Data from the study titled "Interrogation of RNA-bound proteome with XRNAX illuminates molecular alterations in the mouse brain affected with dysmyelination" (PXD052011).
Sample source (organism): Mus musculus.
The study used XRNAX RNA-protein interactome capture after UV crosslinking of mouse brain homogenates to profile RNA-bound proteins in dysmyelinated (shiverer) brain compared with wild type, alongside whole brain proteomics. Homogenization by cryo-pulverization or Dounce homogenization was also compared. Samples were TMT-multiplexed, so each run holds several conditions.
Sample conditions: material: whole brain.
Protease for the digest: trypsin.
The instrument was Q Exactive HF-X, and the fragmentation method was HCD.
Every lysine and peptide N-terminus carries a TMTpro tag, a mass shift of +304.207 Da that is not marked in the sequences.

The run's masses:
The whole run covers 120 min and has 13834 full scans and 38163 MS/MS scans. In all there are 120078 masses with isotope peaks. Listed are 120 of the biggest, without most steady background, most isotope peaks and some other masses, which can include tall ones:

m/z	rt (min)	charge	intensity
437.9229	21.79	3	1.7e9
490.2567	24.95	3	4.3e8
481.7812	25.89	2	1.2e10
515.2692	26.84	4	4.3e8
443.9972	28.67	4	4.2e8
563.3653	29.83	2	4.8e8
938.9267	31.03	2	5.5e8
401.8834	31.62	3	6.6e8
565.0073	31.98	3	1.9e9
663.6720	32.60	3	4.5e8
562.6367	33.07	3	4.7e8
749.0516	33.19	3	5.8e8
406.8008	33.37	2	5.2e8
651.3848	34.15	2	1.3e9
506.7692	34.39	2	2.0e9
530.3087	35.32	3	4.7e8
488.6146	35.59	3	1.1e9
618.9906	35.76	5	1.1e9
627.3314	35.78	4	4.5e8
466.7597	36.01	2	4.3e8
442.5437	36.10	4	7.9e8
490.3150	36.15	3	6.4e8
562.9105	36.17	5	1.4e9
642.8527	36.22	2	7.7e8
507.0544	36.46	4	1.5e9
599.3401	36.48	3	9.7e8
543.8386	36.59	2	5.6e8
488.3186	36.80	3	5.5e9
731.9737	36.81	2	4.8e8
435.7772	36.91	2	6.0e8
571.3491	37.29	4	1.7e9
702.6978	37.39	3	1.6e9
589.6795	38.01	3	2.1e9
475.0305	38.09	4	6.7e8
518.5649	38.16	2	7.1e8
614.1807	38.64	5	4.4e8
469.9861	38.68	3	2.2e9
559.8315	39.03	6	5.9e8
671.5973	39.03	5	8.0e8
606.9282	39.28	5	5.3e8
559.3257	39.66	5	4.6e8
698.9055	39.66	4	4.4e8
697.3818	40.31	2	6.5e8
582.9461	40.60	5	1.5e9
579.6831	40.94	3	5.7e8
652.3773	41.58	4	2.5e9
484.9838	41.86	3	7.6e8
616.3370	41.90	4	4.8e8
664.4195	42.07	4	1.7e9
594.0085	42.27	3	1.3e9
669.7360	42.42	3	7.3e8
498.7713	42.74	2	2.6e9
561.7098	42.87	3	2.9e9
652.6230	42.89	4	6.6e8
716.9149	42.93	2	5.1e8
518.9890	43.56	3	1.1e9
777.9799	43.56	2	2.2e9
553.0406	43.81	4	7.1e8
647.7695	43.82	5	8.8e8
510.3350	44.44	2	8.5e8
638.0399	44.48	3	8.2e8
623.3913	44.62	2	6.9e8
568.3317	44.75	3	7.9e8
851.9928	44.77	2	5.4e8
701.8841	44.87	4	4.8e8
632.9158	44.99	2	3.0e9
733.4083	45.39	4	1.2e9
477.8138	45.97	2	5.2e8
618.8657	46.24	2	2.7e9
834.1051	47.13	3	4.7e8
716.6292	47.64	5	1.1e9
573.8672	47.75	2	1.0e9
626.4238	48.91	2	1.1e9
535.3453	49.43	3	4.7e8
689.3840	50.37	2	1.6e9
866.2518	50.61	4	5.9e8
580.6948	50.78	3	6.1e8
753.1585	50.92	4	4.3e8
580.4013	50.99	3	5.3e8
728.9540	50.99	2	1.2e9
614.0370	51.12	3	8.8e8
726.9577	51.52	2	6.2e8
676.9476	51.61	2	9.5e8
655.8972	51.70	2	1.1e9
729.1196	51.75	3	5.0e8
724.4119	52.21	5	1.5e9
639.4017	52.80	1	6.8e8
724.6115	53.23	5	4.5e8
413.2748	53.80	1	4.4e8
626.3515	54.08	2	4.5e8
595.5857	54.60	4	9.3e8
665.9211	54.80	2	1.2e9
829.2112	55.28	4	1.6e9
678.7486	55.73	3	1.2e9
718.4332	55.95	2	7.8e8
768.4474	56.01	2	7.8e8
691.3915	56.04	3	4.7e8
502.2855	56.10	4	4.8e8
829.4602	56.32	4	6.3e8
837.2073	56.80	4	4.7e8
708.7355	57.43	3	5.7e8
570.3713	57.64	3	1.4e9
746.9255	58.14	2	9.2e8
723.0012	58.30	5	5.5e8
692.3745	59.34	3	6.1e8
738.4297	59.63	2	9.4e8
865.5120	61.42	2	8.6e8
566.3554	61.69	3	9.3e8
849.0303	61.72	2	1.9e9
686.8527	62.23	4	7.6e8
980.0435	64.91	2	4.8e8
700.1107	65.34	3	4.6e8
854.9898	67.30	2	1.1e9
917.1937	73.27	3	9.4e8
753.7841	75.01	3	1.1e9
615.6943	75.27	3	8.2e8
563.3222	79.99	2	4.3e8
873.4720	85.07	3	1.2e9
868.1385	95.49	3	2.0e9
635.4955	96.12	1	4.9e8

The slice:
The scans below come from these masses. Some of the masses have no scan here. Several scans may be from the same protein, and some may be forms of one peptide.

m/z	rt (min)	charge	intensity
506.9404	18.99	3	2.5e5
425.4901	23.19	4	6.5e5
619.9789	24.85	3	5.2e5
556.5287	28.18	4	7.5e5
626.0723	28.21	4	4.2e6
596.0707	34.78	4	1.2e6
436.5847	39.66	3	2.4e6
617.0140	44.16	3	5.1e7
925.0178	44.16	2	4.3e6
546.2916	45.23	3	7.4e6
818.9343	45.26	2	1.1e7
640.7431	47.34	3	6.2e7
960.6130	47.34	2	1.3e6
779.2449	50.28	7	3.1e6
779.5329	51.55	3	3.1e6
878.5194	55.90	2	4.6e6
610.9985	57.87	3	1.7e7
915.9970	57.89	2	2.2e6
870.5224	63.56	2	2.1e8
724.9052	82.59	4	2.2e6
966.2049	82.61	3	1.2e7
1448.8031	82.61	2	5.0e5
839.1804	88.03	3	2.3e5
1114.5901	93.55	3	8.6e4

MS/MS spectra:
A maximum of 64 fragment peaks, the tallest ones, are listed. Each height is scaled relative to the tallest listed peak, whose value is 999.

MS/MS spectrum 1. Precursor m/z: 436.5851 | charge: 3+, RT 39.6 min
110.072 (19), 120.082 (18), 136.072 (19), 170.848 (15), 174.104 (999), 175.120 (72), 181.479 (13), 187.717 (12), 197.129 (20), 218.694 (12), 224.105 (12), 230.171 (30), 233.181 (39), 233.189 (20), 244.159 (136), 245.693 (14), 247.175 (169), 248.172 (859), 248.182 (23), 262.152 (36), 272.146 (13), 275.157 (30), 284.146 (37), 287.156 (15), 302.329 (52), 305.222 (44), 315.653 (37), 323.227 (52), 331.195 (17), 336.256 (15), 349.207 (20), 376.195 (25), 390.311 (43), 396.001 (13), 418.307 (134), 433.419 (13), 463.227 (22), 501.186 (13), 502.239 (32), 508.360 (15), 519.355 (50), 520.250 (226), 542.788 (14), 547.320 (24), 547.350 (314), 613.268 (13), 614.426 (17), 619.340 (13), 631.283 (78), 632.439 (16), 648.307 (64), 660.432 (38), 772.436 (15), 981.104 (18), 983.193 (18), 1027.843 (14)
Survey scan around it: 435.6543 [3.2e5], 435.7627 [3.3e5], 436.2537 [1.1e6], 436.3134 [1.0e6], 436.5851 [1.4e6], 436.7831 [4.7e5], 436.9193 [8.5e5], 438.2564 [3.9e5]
Peptide call: LELQGSNSR
Match confidence: 99%
From: Nucleolin (Ncl, P09405)
Fragment matches: y1 (175.120); y2 (262.152); y6-H2O²⁺ (315.653); y3 (376.195); y4 (463.227); y5-H2O (502.239); a2 (519.355); y5 (520.250); b2 (547.350); y6-NH3 (631.283); a3 (632.439); y6 (648.307); b3 (660.432)

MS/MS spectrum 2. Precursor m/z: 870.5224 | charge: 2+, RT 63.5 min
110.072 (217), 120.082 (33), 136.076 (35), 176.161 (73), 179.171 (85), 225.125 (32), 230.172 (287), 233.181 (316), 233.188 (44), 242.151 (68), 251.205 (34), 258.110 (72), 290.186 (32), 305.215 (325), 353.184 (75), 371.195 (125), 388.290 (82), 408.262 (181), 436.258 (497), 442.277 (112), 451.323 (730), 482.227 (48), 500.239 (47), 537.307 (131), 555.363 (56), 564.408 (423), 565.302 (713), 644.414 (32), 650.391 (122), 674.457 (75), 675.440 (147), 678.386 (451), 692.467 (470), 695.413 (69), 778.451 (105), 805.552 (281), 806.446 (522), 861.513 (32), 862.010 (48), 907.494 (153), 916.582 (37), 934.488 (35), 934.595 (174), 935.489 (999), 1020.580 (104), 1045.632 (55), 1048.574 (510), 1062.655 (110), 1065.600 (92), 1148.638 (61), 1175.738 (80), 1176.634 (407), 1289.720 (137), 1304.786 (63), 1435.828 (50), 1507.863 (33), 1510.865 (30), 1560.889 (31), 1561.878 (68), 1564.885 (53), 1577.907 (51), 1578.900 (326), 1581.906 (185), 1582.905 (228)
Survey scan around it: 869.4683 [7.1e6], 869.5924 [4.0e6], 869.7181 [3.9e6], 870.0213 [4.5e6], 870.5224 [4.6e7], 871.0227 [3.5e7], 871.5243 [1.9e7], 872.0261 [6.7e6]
Peptide call: MELQEIQLK
Match confidence: 50%
Other contenders: MEIQEIQLK 50%
From: Tropomyosin alpha-1 chain (Tpm1, P58771) (or a close relative)
Fragment matches (first sequence): LQ internal (242.151); QE internal (258.110); cleaved tag (305.215); ELQ-H2O internal (353.184); ELQ internal (371.195); a1 (408.262); b1 (436.258); y1 (451.323); ELQE internal (500.239); a2 (537.307); y2 (564.408); b2 (565.302); a3 (650.391); y3-H2O (674.457); y3-NH3 (675.440); b3 (678.386); y3 (692.467); a4 (778.451); y4 (805.552); b4 (806.446); precursor-H2O²⁺ (861.513); precursor-NH3²⁺ (862.010); a5 (907.494); y5-H2O (916.582); y5 (934.595); b5 (935.489); a6 (1020.580); y6-NH3 (1045.632); b6 (1048.574); y6 (1062.655); a7 (1148.638); y7 (1175.738); b7 (1176.634); b8 (1289.720); y8 (1304.786)

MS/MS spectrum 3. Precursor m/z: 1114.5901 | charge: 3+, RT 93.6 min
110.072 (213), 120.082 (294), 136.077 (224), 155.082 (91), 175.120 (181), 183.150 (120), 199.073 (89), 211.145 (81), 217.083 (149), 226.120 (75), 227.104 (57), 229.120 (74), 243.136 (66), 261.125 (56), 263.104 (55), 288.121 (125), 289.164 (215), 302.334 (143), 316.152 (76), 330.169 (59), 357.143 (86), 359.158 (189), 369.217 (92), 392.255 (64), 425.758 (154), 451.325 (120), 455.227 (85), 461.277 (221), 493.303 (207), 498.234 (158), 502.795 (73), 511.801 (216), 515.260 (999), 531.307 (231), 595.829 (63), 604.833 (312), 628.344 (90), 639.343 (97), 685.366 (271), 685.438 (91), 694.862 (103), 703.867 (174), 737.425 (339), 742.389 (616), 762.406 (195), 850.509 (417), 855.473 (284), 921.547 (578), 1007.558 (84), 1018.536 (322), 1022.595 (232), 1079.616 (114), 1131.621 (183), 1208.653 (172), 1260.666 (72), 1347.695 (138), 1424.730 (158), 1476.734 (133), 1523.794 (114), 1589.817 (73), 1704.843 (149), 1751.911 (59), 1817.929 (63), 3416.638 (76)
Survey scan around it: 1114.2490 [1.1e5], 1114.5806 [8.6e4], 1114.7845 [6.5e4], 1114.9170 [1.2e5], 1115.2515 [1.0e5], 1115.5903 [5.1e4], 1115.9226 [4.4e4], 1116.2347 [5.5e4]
Peptide call: STPFLATGESEVLDLESELYLGGLPEGGR with an M+1 precursor
Match confidence: 99%
From: Neurexin-2 (Nrxn2, E9Q7X7)
Fragment matches: imm. F (120.082); imm. Y (136.077); y1 (175.120); LP-CO internal (183.150); ES-H2O internal (199.073); LP internal (211.145); ES internal (217.083); PE internal (227.104); EV internal (229.120); LE internal (243.136); TGE internal (288.121); y3 (289.164); SEV internal (316.152); LES internal (330.169); ATGE internal (359.158); b2 (493.303); y5-NH3 (498.234); y5 (515.260); y6 (628.344); y7 (685.366); b4 (737.425); y8 (742.389); b5 (850.509); y9 (855.473); b6 (921.547); y10 (1018.536); b7 (1022.595); b8 (1079.616); y11 (1131.621); b9 (1208.653); y12 (1260.666); y13 (1347.695); b11 (1424.730); y14 (1476.734); b12 (1523.794); y15 (1589.817); y16 (1704.843); b14 (1751.911); y17 (1817.929)

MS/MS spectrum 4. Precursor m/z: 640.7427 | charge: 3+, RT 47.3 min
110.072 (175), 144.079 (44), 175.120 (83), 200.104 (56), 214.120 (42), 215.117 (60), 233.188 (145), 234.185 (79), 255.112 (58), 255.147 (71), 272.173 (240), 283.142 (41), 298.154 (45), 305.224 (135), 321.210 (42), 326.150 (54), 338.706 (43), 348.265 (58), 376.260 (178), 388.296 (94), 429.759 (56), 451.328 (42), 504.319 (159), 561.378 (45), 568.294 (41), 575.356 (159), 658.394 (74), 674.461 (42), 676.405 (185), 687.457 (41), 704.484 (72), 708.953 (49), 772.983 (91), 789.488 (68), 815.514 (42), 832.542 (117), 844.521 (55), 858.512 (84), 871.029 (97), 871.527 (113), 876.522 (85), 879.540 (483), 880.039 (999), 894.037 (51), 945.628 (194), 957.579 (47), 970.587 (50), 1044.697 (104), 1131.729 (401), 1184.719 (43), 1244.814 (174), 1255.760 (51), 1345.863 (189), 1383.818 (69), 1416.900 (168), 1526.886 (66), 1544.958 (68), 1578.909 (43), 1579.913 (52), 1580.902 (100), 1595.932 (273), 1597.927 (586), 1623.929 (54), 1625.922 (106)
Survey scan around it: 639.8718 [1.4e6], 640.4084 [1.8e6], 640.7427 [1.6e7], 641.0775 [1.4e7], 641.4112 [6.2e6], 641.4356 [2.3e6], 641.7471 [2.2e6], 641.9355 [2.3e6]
Peptide call: AQATISVLQKPR
Match confidence: 99%
From: Neuroplastin (Nptn, P97300)
Fragment matches: y1 (175.120); y2-NH3 (255.147); y2 (272.173); a1 (348.265); b1 (376.260); b2 (504.319); b3 (575.356); b4-H2O (658.394); LQK internal (674.461); b4 (676.405); y3-NH3 (687.457); y3 (704.484); y10²⁺ (708.953); y11²⁺ (772.983); b5 (789.488); y4-NH3 (815.514); y4 (832.542); b6-H2O (858.512); b6 (876.522); y5 (945.628); b7-H2O (957.579); y6 (1044.697); y7 (1131.729); y8 (1244.814); y9 (1345.863); y10 (1416.900); y11 (1544.958)

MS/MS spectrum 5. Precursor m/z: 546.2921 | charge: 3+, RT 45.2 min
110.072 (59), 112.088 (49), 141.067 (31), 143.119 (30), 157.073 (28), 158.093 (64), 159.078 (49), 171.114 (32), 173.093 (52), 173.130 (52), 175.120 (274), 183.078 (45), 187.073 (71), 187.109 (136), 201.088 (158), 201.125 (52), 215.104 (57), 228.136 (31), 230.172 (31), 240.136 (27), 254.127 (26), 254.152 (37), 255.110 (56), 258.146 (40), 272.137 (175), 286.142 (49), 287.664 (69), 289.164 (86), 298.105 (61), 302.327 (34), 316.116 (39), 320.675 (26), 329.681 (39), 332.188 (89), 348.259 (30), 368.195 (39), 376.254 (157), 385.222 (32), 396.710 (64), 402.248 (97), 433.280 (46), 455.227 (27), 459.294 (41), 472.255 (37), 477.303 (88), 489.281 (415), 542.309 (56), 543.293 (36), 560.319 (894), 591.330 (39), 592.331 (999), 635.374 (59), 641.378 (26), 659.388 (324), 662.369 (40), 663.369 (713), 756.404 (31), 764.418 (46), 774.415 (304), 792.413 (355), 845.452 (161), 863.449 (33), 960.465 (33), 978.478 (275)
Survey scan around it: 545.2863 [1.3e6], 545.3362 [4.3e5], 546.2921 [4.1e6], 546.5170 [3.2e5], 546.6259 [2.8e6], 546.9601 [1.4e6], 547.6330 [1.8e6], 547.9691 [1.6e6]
Peptide call: ATDAEADVASLNR
Match confidence: 99%
From: Tropomyosin alpha-1 chain (Tpm1, P58771) (or a close relative)
Fragment matches: imm. R-NH3 (112.088); AS-H2O internal (141.067); VA-CO internal (143.119); y1-NH3 (158.093); AS internal (159.078); VA internal (171.114); AE-CO internal (173.093); SL-CO internal (173.130); y1 (175.120); AE-H2O internal (183.078); DA internal (187.073); DV-CO internal (187.109); AE internal (201.088); SL internal (201.125); DV internal (215.104); LN internal (228.136); VAS-H2O internal (240.136); VAS internal (258.146); y2-NH3 (272.137); ADV internal (286.142); y2 (289.164); DAE-H2O internal (298.105); DAE internal (316.116); a1 (348.259); b1 (376.254); y3-NH3 (385.222); y3 (402.248); b2-H2O (459.294); y4-NH3 (472.255); b2 (477.303); y4 (489.281); y5-H2O (542.309); y5-NH3 (543.293); y5 (560.319); b3 (592.331); a4 (635.374); y6-H2O (641.378); y6 (659.388); b4 (663.369); y7-H2O (756.404); a5 (764.418); y7 (774.415); b5 (792.413); y8 (845.452); b6 (863.449); b7-H2O (960.465); b7 (978.478)

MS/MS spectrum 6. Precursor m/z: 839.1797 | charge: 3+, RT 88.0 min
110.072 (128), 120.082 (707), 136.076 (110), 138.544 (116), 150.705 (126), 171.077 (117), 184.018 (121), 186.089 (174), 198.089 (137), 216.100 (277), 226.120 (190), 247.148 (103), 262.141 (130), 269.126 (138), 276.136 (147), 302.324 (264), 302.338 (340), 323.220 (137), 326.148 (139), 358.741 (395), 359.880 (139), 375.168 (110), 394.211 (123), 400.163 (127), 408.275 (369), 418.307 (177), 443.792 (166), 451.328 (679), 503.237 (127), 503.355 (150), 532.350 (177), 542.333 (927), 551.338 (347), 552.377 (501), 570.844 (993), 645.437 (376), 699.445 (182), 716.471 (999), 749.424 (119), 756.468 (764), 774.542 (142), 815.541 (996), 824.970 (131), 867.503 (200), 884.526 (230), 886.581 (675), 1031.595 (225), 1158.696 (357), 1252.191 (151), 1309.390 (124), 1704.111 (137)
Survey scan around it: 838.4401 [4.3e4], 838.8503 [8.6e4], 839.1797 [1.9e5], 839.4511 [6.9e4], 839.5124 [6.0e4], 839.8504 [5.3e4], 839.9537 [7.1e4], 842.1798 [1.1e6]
Peptide call: INLAVANTGILVFQGFTK with an M+1 precursor
Match confidence: 99%
From: FERM, ARHGEF and pleckstrin domain-containing protein 1 (Farp1, F8VPU2)
Fragment matches: imm. F (120.082); AN internal (186.089); NT-H2O internal (198.089); NT internal (216.100); VF internal (247.148); FQ internal (276.136); b1 (418.307); y1 (451.328); b2 (532.350); y2 (552.377); b3 (645.437); y3 (699.445); b4 (716.471); y4 (756.468); b5 (815.541); y5-NH3 (867.503); y5 (884.526); b6 (886.581); y6 (1031.595); b9 (1158.696)

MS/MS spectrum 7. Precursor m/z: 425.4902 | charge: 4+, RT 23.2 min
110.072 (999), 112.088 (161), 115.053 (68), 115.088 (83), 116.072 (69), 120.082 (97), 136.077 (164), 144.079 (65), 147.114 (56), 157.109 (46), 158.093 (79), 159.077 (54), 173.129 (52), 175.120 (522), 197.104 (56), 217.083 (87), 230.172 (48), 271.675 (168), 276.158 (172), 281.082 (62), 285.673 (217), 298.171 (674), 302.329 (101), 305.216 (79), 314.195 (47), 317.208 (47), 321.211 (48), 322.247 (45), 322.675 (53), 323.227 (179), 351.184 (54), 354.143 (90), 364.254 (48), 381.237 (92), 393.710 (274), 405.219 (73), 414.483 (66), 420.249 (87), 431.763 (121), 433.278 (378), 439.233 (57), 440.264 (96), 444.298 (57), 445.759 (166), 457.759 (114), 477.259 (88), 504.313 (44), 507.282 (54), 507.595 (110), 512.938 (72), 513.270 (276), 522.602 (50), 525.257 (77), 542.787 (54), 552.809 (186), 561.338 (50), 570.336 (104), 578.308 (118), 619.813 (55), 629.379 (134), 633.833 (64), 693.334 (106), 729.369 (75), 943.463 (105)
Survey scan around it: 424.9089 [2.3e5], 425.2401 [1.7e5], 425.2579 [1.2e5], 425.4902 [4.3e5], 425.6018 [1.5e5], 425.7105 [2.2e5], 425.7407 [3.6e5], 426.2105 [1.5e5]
Peptide call: RTAQEVDTYRR
Match confidence: 99%
From: Probable ATP-dependent RNA helicase DDX5 (Ddx5, Q61656)
Fragment matches: imm. R-NH3 (112.088); imm. Y (136.077); y1-H2O (157.109); y1-NH3 (158.093); y1 (175.120); y4²⁺ (298.171); cleaved tag (305.216); y2-NH3 (314.195); b3²⁺ (317.208); b4²⁺ (381.237); y6²⁺ (405.219); b5²⁺ (445.759); y3-NH3 (477.259); y8-NH3²⁺ (525.257); b7²⁺ (552.809); y4-NH3 (578.308); y10²⁺ (619.813); y5-NH3 (693.334)

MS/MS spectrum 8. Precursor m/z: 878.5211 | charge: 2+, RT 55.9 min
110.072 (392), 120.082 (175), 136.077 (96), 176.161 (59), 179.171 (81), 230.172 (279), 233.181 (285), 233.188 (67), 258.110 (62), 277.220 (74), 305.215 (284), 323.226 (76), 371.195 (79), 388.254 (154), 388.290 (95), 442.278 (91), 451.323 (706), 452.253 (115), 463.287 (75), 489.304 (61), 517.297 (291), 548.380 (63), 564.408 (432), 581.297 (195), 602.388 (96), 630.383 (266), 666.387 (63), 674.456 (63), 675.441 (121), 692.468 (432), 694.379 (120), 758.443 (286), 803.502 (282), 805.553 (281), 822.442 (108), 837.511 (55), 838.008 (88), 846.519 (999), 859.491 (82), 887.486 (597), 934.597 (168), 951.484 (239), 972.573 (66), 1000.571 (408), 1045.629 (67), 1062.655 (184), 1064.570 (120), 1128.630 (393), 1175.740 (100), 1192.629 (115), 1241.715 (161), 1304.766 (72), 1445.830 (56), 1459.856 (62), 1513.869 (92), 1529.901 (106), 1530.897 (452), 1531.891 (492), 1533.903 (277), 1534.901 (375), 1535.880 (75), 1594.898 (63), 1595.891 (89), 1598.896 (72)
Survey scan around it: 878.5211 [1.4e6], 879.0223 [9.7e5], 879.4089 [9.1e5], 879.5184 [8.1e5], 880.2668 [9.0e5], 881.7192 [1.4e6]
Peptide call: M[Oxidation]ELQEIQLK
Match confidence: 50%
Other contenders: M[Oxidation]EIQEIQLK 50%
From: Tropomyosin alpha-1 chain (Tpm1, P58771) (or a close relative)
Fragment matches (first sequence): cleaved tag (305.215); ELQ internal (371.195); y1 (451.323); b1 (452.253); b2-CH4SO (517.297); y2 (564.408); b2 (581.297); b3-CH4SO (630.383); a3 (666.387); y3-H2O (674.456); y3-NH3 (675.441); y3 (692.468); b3 (694.379); b4-CH4SO (758.443); y4 (805.553); b4 (822.442); precursor-CH4SO²⁺ (846.519); b5-CH4SO (887.486); y5 (934.597); b5 (951.484); b6-CH4SO (1000.571); y6-NH3 (1045.629); y6 (1062.655); b6 (1064.570); b7-CH4SO (1128.630); y7 (1175.740); b7 (1192.629); b8-CH4SO (1241.715)

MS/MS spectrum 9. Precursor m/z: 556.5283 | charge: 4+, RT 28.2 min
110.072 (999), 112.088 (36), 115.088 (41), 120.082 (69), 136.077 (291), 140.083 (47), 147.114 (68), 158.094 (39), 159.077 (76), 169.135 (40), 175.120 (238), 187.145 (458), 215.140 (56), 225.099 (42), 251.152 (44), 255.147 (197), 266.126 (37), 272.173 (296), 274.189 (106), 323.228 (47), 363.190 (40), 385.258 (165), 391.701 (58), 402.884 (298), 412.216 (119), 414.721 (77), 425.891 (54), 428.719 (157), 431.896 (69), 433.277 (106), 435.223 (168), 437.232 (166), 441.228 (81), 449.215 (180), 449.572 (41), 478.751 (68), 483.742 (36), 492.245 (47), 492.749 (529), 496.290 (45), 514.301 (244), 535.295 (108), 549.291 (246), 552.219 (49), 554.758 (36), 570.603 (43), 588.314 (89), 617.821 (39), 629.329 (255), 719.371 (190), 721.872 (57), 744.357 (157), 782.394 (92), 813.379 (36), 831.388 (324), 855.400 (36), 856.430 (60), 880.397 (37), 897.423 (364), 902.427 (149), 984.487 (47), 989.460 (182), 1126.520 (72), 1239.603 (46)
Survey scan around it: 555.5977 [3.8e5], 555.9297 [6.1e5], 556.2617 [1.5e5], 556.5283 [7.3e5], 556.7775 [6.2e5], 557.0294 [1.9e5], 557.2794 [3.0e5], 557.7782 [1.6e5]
Peptide call: QGGGDHQIHSASDDEIPR
Match confidence: 99%
From: BTB/POZ domain-containing protein 8 (Btbd8, D3YUB6)
Fragment matches: imm. H (110.072); imm. R-NH3 (112.088); y1-NH3 (158.094); SA internal (159.077); y1 (175.120); HS internal (225.099); IH internal (251.152); y2-NH3 (255.147); HQ internal (266.126); y2 (272.173); y3 (385.258); b9³⁺ (412.216); b6²⁺ (428.719); b1 (433.277); b10³⁺ (441.228); b7-H2O²⁺ (483.742); b7²⁺ (492.749); y4-H2O (496.290); y4 (514.301); b8²⁺ (549.291); y10-H2O²⁺ (554.758); b14³⁺ (570.603); b9²⁺ (617.821); y5 (629.329); b5 (719.371); y6 (744.357); y7-H2O (813.379); y7 (831.388); b14²⁺ (855.400); b6 (856.430); y8 (902.427); b7 (984.487); y9 (989.460); y10 (1126.520); y11 (1239.603)

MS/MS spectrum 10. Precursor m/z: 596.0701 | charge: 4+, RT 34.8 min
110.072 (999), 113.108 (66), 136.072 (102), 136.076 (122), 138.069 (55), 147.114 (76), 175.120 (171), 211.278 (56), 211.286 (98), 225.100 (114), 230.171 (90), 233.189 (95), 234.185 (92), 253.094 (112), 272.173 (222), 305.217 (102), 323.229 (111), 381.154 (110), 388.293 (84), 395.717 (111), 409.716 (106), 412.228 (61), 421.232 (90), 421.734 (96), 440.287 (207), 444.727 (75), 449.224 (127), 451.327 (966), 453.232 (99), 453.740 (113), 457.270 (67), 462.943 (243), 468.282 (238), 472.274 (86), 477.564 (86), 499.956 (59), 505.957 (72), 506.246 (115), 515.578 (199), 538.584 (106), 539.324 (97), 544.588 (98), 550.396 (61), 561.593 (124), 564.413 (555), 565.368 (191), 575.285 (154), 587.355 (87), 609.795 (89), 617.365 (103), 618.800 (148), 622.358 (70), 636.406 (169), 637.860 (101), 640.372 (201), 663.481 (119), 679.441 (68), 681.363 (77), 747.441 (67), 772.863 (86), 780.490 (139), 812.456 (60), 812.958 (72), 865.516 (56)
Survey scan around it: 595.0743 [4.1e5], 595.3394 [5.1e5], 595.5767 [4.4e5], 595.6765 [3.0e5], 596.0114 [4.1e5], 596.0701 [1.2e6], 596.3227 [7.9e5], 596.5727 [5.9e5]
Peptide call: SFTHEQDSHGNSSVIK
Match confidence: 99%
From: BTB/POZ domain-containing protein 8 (Btbd8, D3YUB6)
Fragment matches: imm. H (110.072); SH internal (225.100); cleaved tag (305.217); y1 (451.327); b5²⁺ (453.740); b10³⁺ (477.564); b11³⁺ (515.578); b2 (539.324); b12³⁺ (544.588); y2 (564.413); b7²⁺ (575.285); b8-H2O²⁺ (609.795); b8²⁺ (618.800); b3-H2O (622.358); b3 (640.372); y3 (663.481); b11²⁺ (772.863)

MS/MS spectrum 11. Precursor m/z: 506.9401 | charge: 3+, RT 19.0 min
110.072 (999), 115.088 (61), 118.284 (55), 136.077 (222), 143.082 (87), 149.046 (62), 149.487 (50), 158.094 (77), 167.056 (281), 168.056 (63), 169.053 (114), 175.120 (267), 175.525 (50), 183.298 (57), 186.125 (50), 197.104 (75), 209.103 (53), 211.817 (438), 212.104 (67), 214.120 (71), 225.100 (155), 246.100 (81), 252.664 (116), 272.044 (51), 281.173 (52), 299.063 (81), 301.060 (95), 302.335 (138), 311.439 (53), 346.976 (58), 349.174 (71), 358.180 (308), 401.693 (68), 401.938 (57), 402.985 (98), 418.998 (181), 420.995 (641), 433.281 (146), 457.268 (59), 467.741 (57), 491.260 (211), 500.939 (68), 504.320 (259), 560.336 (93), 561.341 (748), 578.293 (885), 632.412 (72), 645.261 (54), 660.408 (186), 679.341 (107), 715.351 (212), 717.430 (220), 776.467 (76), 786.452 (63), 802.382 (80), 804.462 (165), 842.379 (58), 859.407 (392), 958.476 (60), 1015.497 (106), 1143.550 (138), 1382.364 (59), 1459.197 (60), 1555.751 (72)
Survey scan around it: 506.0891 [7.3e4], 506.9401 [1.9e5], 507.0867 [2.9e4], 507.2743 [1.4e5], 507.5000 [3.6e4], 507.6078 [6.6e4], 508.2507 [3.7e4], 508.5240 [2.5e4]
Peptide call: AGAGVGSHSSTQR
Match confidence: 99%
From: Neurexin-2 (Nrxn2, E9Q7X7)
Fragment matches: imm. H (110.072); y1-NH3 (158.094); y1 (175.120); SH-CO internal (197.104); GVG internal (214.120); SH internal (225.100); y6-H2O²⁺ (349.174); y6²⁺ (358.180); y7²⁺ (401.693); b2 (433.281); y4 (491.260); precursor-H2O³⁺ (500.939); b3 (504.320); b4 (561.341); y5 (578.293); a5 (632.412); b5 (660.408); y6 (715.351); b6 (717.430); a7 (776.467); b7-H2O (786.452); y7 (802.382); b7 (804.462); y8-NH3 (842.379); y8 (859.407); y9 (958.476); y10 (1015.497); y12 (1143.550)

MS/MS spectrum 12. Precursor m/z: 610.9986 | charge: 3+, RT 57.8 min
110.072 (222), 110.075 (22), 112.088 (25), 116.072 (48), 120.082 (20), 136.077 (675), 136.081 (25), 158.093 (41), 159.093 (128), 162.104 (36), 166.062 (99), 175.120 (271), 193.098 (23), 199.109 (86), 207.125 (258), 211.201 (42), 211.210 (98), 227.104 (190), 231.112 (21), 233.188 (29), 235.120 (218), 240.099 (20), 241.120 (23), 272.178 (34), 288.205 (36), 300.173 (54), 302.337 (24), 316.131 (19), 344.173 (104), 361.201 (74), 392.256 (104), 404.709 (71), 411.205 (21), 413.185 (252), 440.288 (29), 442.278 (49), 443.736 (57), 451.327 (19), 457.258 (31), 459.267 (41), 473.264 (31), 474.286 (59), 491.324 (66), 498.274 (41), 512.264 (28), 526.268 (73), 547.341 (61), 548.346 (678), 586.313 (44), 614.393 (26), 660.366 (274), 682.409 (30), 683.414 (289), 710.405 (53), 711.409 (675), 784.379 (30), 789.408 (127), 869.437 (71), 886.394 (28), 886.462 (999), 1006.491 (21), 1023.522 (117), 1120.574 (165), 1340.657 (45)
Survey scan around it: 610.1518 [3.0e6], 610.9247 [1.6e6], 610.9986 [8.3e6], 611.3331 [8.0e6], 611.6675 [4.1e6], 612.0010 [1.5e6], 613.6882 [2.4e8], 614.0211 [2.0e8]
Peptide call: SVGYPHPEWIWR
Match confidence: 99%
From: Neuroplastin (Nptn, P97300)
Fragment matches: imm. H (110.072); imm. R-NH3 (112.088); imm. Y (136.077); y1-NH3 (158.093); imm. W (159.093); y1 (175.120); PE-CO internal (199.109); PH-CO internal (207.125); PE internal (227.104); PH internal (235.120); WI-CO internal (272.178); WI internal (300.173); EW internal (316.131); y2-NH3 (344.173); y2 (361.201); PEW internal (413.185); y6²⁺ (443.736); y3-NH3 (457.258); b6²⁺ (473.264); y3 (474.286); b2 (491.324); y7²⁺ (512.264); PEWI internal (526.268); b3 (548.346); b8²⁺ (586.313); y4 (660.366); a4 (683.414); b4 (711.409); y5 (789.408); y6-NH3 (869.437); y6 (886.462); y7-NH3 (1006.491); y7 (1023.522); y8 (1120.574); y10 (1340.657)

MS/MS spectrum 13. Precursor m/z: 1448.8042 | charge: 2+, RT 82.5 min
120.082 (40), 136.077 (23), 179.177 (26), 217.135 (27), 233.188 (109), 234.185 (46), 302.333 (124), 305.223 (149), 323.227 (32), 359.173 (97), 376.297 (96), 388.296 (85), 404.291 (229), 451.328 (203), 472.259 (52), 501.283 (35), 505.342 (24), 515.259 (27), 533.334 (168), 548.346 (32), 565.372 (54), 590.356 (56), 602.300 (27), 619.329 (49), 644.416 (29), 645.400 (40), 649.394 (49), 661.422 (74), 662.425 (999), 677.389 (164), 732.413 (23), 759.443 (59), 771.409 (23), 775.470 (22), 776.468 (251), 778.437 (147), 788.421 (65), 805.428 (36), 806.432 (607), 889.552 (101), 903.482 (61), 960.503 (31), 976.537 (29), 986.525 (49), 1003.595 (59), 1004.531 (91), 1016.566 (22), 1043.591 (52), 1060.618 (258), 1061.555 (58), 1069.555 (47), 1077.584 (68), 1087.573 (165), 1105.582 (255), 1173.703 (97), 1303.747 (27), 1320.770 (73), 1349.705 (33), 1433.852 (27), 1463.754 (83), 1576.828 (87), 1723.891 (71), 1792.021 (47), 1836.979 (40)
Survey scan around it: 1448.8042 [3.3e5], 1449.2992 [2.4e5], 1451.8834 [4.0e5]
Peptide call: VEGSEPTTPFNLFIGNLNPNK
Match confidence: 99%
From: Nucleolin (Ncl, P09405)
Fragment matches: imm. F (120.082); PFN internal (359.173); a1 (376.297); b1 (404.291); y1 (451.328); PFNL internal (472.259); a2 (505.342); b2 (533.334); y2-NH3 (548.346); y2 (565.372); b3 (590.356); PFNLF internal (619.329); y3-H2O (644.416); y3-NH3 (645.400); a4 (649.394); y3 (662.425); b4 (677.389); PFNLFI internal (732.413); y4-NH3 (759.443); y4 (776.468); a5 (778.437); b5-H2O (788.421); b5 (806.432); y5 (889.552); b6 (903.482); a7 (976.537); b7-H2O (986.525); y6 (1003.595); b7 (1004.531); y7-NH3 (1043.591); y7 (1060.618); a8 (1077.584); b8-H2O (1087.573); b8 (1105.582); y8 (1173.703); y9-NH3 (1303.747); y9 (1320.770); b10 (1349.705); y10 (1433.852); b11 (1463.754); b12 (1576.828); b13 (1723.891); y13 (1792.021); b14 (1836.979)

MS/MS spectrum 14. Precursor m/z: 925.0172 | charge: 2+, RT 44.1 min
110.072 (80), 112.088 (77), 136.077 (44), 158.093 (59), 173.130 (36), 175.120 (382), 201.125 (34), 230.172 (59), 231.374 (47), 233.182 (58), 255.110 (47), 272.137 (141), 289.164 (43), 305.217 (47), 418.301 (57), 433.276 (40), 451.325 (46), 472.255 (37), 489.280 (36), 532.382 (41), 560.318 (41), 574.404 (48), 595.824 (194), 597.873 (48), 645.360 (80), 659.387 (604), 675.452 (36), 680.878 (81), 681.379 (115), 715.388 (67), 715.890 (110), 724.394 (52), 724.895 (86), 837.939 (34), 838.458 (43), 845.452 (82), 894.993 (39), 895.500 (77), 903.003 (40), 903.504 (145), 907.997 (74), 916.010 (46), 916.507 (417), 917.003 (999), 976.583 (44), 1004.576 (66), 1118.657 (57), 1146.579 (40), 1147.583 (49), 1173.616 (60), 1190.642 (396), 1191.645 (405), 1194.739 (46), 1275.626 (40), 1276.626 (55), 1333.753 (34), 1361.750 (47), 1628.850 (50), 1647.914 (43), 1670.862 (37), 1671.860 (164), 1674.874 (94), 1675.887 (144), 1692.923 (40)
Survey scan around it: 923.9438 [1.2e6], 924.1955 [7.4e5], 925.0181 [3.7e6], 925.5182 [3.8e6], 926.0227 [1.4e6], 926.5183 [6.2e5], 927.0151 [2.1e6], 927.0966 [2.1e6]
Peptide call: LRETAEADVASLNR
Match confidence: 99%
From: a variant or close relative of Tropomyosin alpha-1 chain (Tpm1, P58771)
Fragment matches: imm. R-NH3 (112.088); y1-NH3 (158.093); SL-CO internal (173.130); y1 (175.120); SL internal (201.125); y2-NH3 (272.137); y2 (289.164); cleaved tag (305.217); b1 (418.301); y4-NH3 (472.255); y4 (489.280); y5 (560.318); b2 (574.404); b8²⁺ (595.824); b9²⁺ (645.360); y6 (659.387); a3 (675.452); b10²⁺ (680.878); b10²⁺ 13C (681.379); b11-H2O²⁺ (715.388); b11-H2O²⁺ 13C (715.890); b11²⁺ (724.394); b11²⁺ 13C (724.895); y8 (845.452); precursor-H2O²⁺ (916.010); precursor-NH3²⁺ (916.507); a6 (976.583); b6 (1004.576); y11 (1146.579); y11 13C (1147.583); b8-NH3 (1173.616); b8 (1190.642); b8 13C (1191.645); y12 (1275.626); y12 13C (1276.626)

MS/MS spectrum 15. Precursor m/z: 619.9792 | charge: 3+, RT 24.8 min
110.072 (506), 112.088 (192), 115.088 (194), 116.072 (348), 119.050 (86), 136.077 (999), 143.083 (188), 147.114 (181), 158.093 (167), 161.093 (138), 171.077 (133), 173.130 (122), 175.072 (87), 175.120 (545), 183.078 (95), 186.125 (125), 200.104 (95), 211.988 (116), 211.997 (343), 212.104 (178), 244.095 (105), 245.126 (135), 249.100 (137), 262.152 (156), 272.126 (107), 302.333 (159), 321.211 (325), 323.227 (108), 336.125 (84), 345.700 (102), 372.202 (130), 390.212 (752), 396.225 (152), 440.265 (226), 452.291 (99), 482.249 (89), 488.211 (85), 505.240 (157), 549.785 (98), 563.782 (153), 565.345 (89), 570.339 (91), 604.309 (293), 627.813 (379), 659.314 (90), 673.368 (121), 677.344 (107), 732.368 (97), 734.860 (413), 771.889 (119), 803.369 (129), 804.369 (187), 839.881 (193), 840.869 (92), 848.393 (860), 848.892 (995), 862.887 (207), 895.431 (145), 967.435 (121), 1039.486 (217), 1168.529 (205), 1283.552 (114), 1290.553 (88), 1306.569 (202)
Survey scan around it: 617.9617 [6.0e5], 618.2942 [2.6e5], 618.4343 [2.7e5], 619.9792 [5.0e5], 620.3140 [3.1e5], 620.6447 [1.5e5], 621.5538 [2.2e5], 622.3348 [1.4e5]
Peptide call: NRDEGSYQVDQSR
Match confidence: 99%
From: Neurexin-2 (Nrxn2, E9Q7X7)
Fragment matches: imm. R-NH3 (112.088); imm. Y (136.077); y1-NH3 (158.093); y1 (175.120); DQ internal (244.095); y2-NH3 (245.126); y2 (262.152); b3²⁺ (345.700); y3-H2O (372.202); y3 (390.212); b6²⁺ (482.249); y4-NH3 (488.211); y4 (505.240); b7²⁺ (563.782); y5 (604.309); b8²⁺ (627.813); b3-NH3 (673.368); b9²⁺ (677.344); y6 (732.368); b10²⁺ (734.860); y7 (895.431); y9 (1039.486); y10 (1168.529); y11 (1283.552)

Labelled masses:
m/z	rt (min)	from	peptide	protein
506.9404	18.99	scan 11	AGAGVGSHSSTQR	Nrxn2
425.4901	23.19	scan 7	RTAQEVDTYRR	Ddx5
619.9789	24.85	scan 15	NRDEGSYQVDQSR	Nrxn2
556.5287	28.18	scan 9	QGGGDHQIHSASDDEIPR	Btbd8
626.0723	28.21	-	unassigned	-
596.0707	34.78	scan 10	SFTHEQDSHGNSSVIK	Btbd8
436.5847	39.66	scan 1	LELQGSNSR	Ncl
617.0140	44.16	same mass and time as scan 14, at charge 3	LRETAEADVASLNR	a variant or close relative of Tpm1
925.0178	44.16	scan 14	LRETAEADVASLNR	a variant or close relative of Tpm1
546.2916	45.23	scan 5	ATDAEADVASLNR	Tpm1 (or a close relative)
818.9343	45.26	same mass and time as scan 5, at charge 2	ATDAEADVASLNR	Tpm1 (or a close relative)
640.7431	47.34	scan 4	AQATISVLQKPR	Nptn
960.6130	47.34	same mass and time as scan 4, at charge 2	AQATISVLQKPR	Nptn
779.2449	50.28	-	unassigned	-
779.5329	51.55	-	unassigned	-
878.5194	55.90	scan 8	M[Oxidation]ELQEIQLK (I or L uncertain)	Tpm1 (or a close relative)
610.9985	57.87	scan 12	SVGYPHPEWIWR	Nptn
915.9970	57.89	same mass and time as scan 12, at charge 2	SVGYPHPEWIWR	Nptn
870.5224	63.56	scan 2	MELQEIQLK (I or L uncertain)	Tpm1 (or a close relative)
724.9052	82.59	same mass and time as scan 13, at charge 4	VEGSEPTTPFNLFIGNLNPNK	Ncl
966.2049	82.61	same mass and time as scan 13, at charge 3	VEGSEPTTPFNLFIGNLNPNK	Ncl
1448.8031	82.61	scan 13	VEGSEPTTPFNLFIGNLNPNK	Ncl
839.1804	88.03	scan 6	INLAVANTGILVFQGFTK with an M+1 precursor	Farp1
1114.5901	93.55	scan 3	STPFLATGESEVLDLESELYLGGLPEGGR with an M+1 precursor	Nrxn2

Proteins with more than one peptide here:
- Scans 1 and 13: 2 peptides of Nucleolin (Ncl, P09405). These scans cover residues 300-320 and 556-564 of its 707 residues.
- Scans 2, 5, 8 and 14: 3 peptides of Tropomyosin alpha-1 chain (Tpm1, P58771) or of its close relatives.
- Scans 3, 11 and 15: 3 peptides of Neurexin-2 (Nrxn2, E9Q7X7). These scans cover residues 538-550, 608-636 and 1660-1672 of its 1710 residues.
- Scans 4 and 12: 2 peptides of Neuroplastin (Nptn, P97300). These scans cover residues 138-149 and 260-271 of its 397 residues.
- Scans 9 and 10: 2 peptides of BTB/POZ domain-containing protein 8 (Btbd8, D3YUB6). These scans cover residues 788-803 and 1286-1303 of its 1751 residues.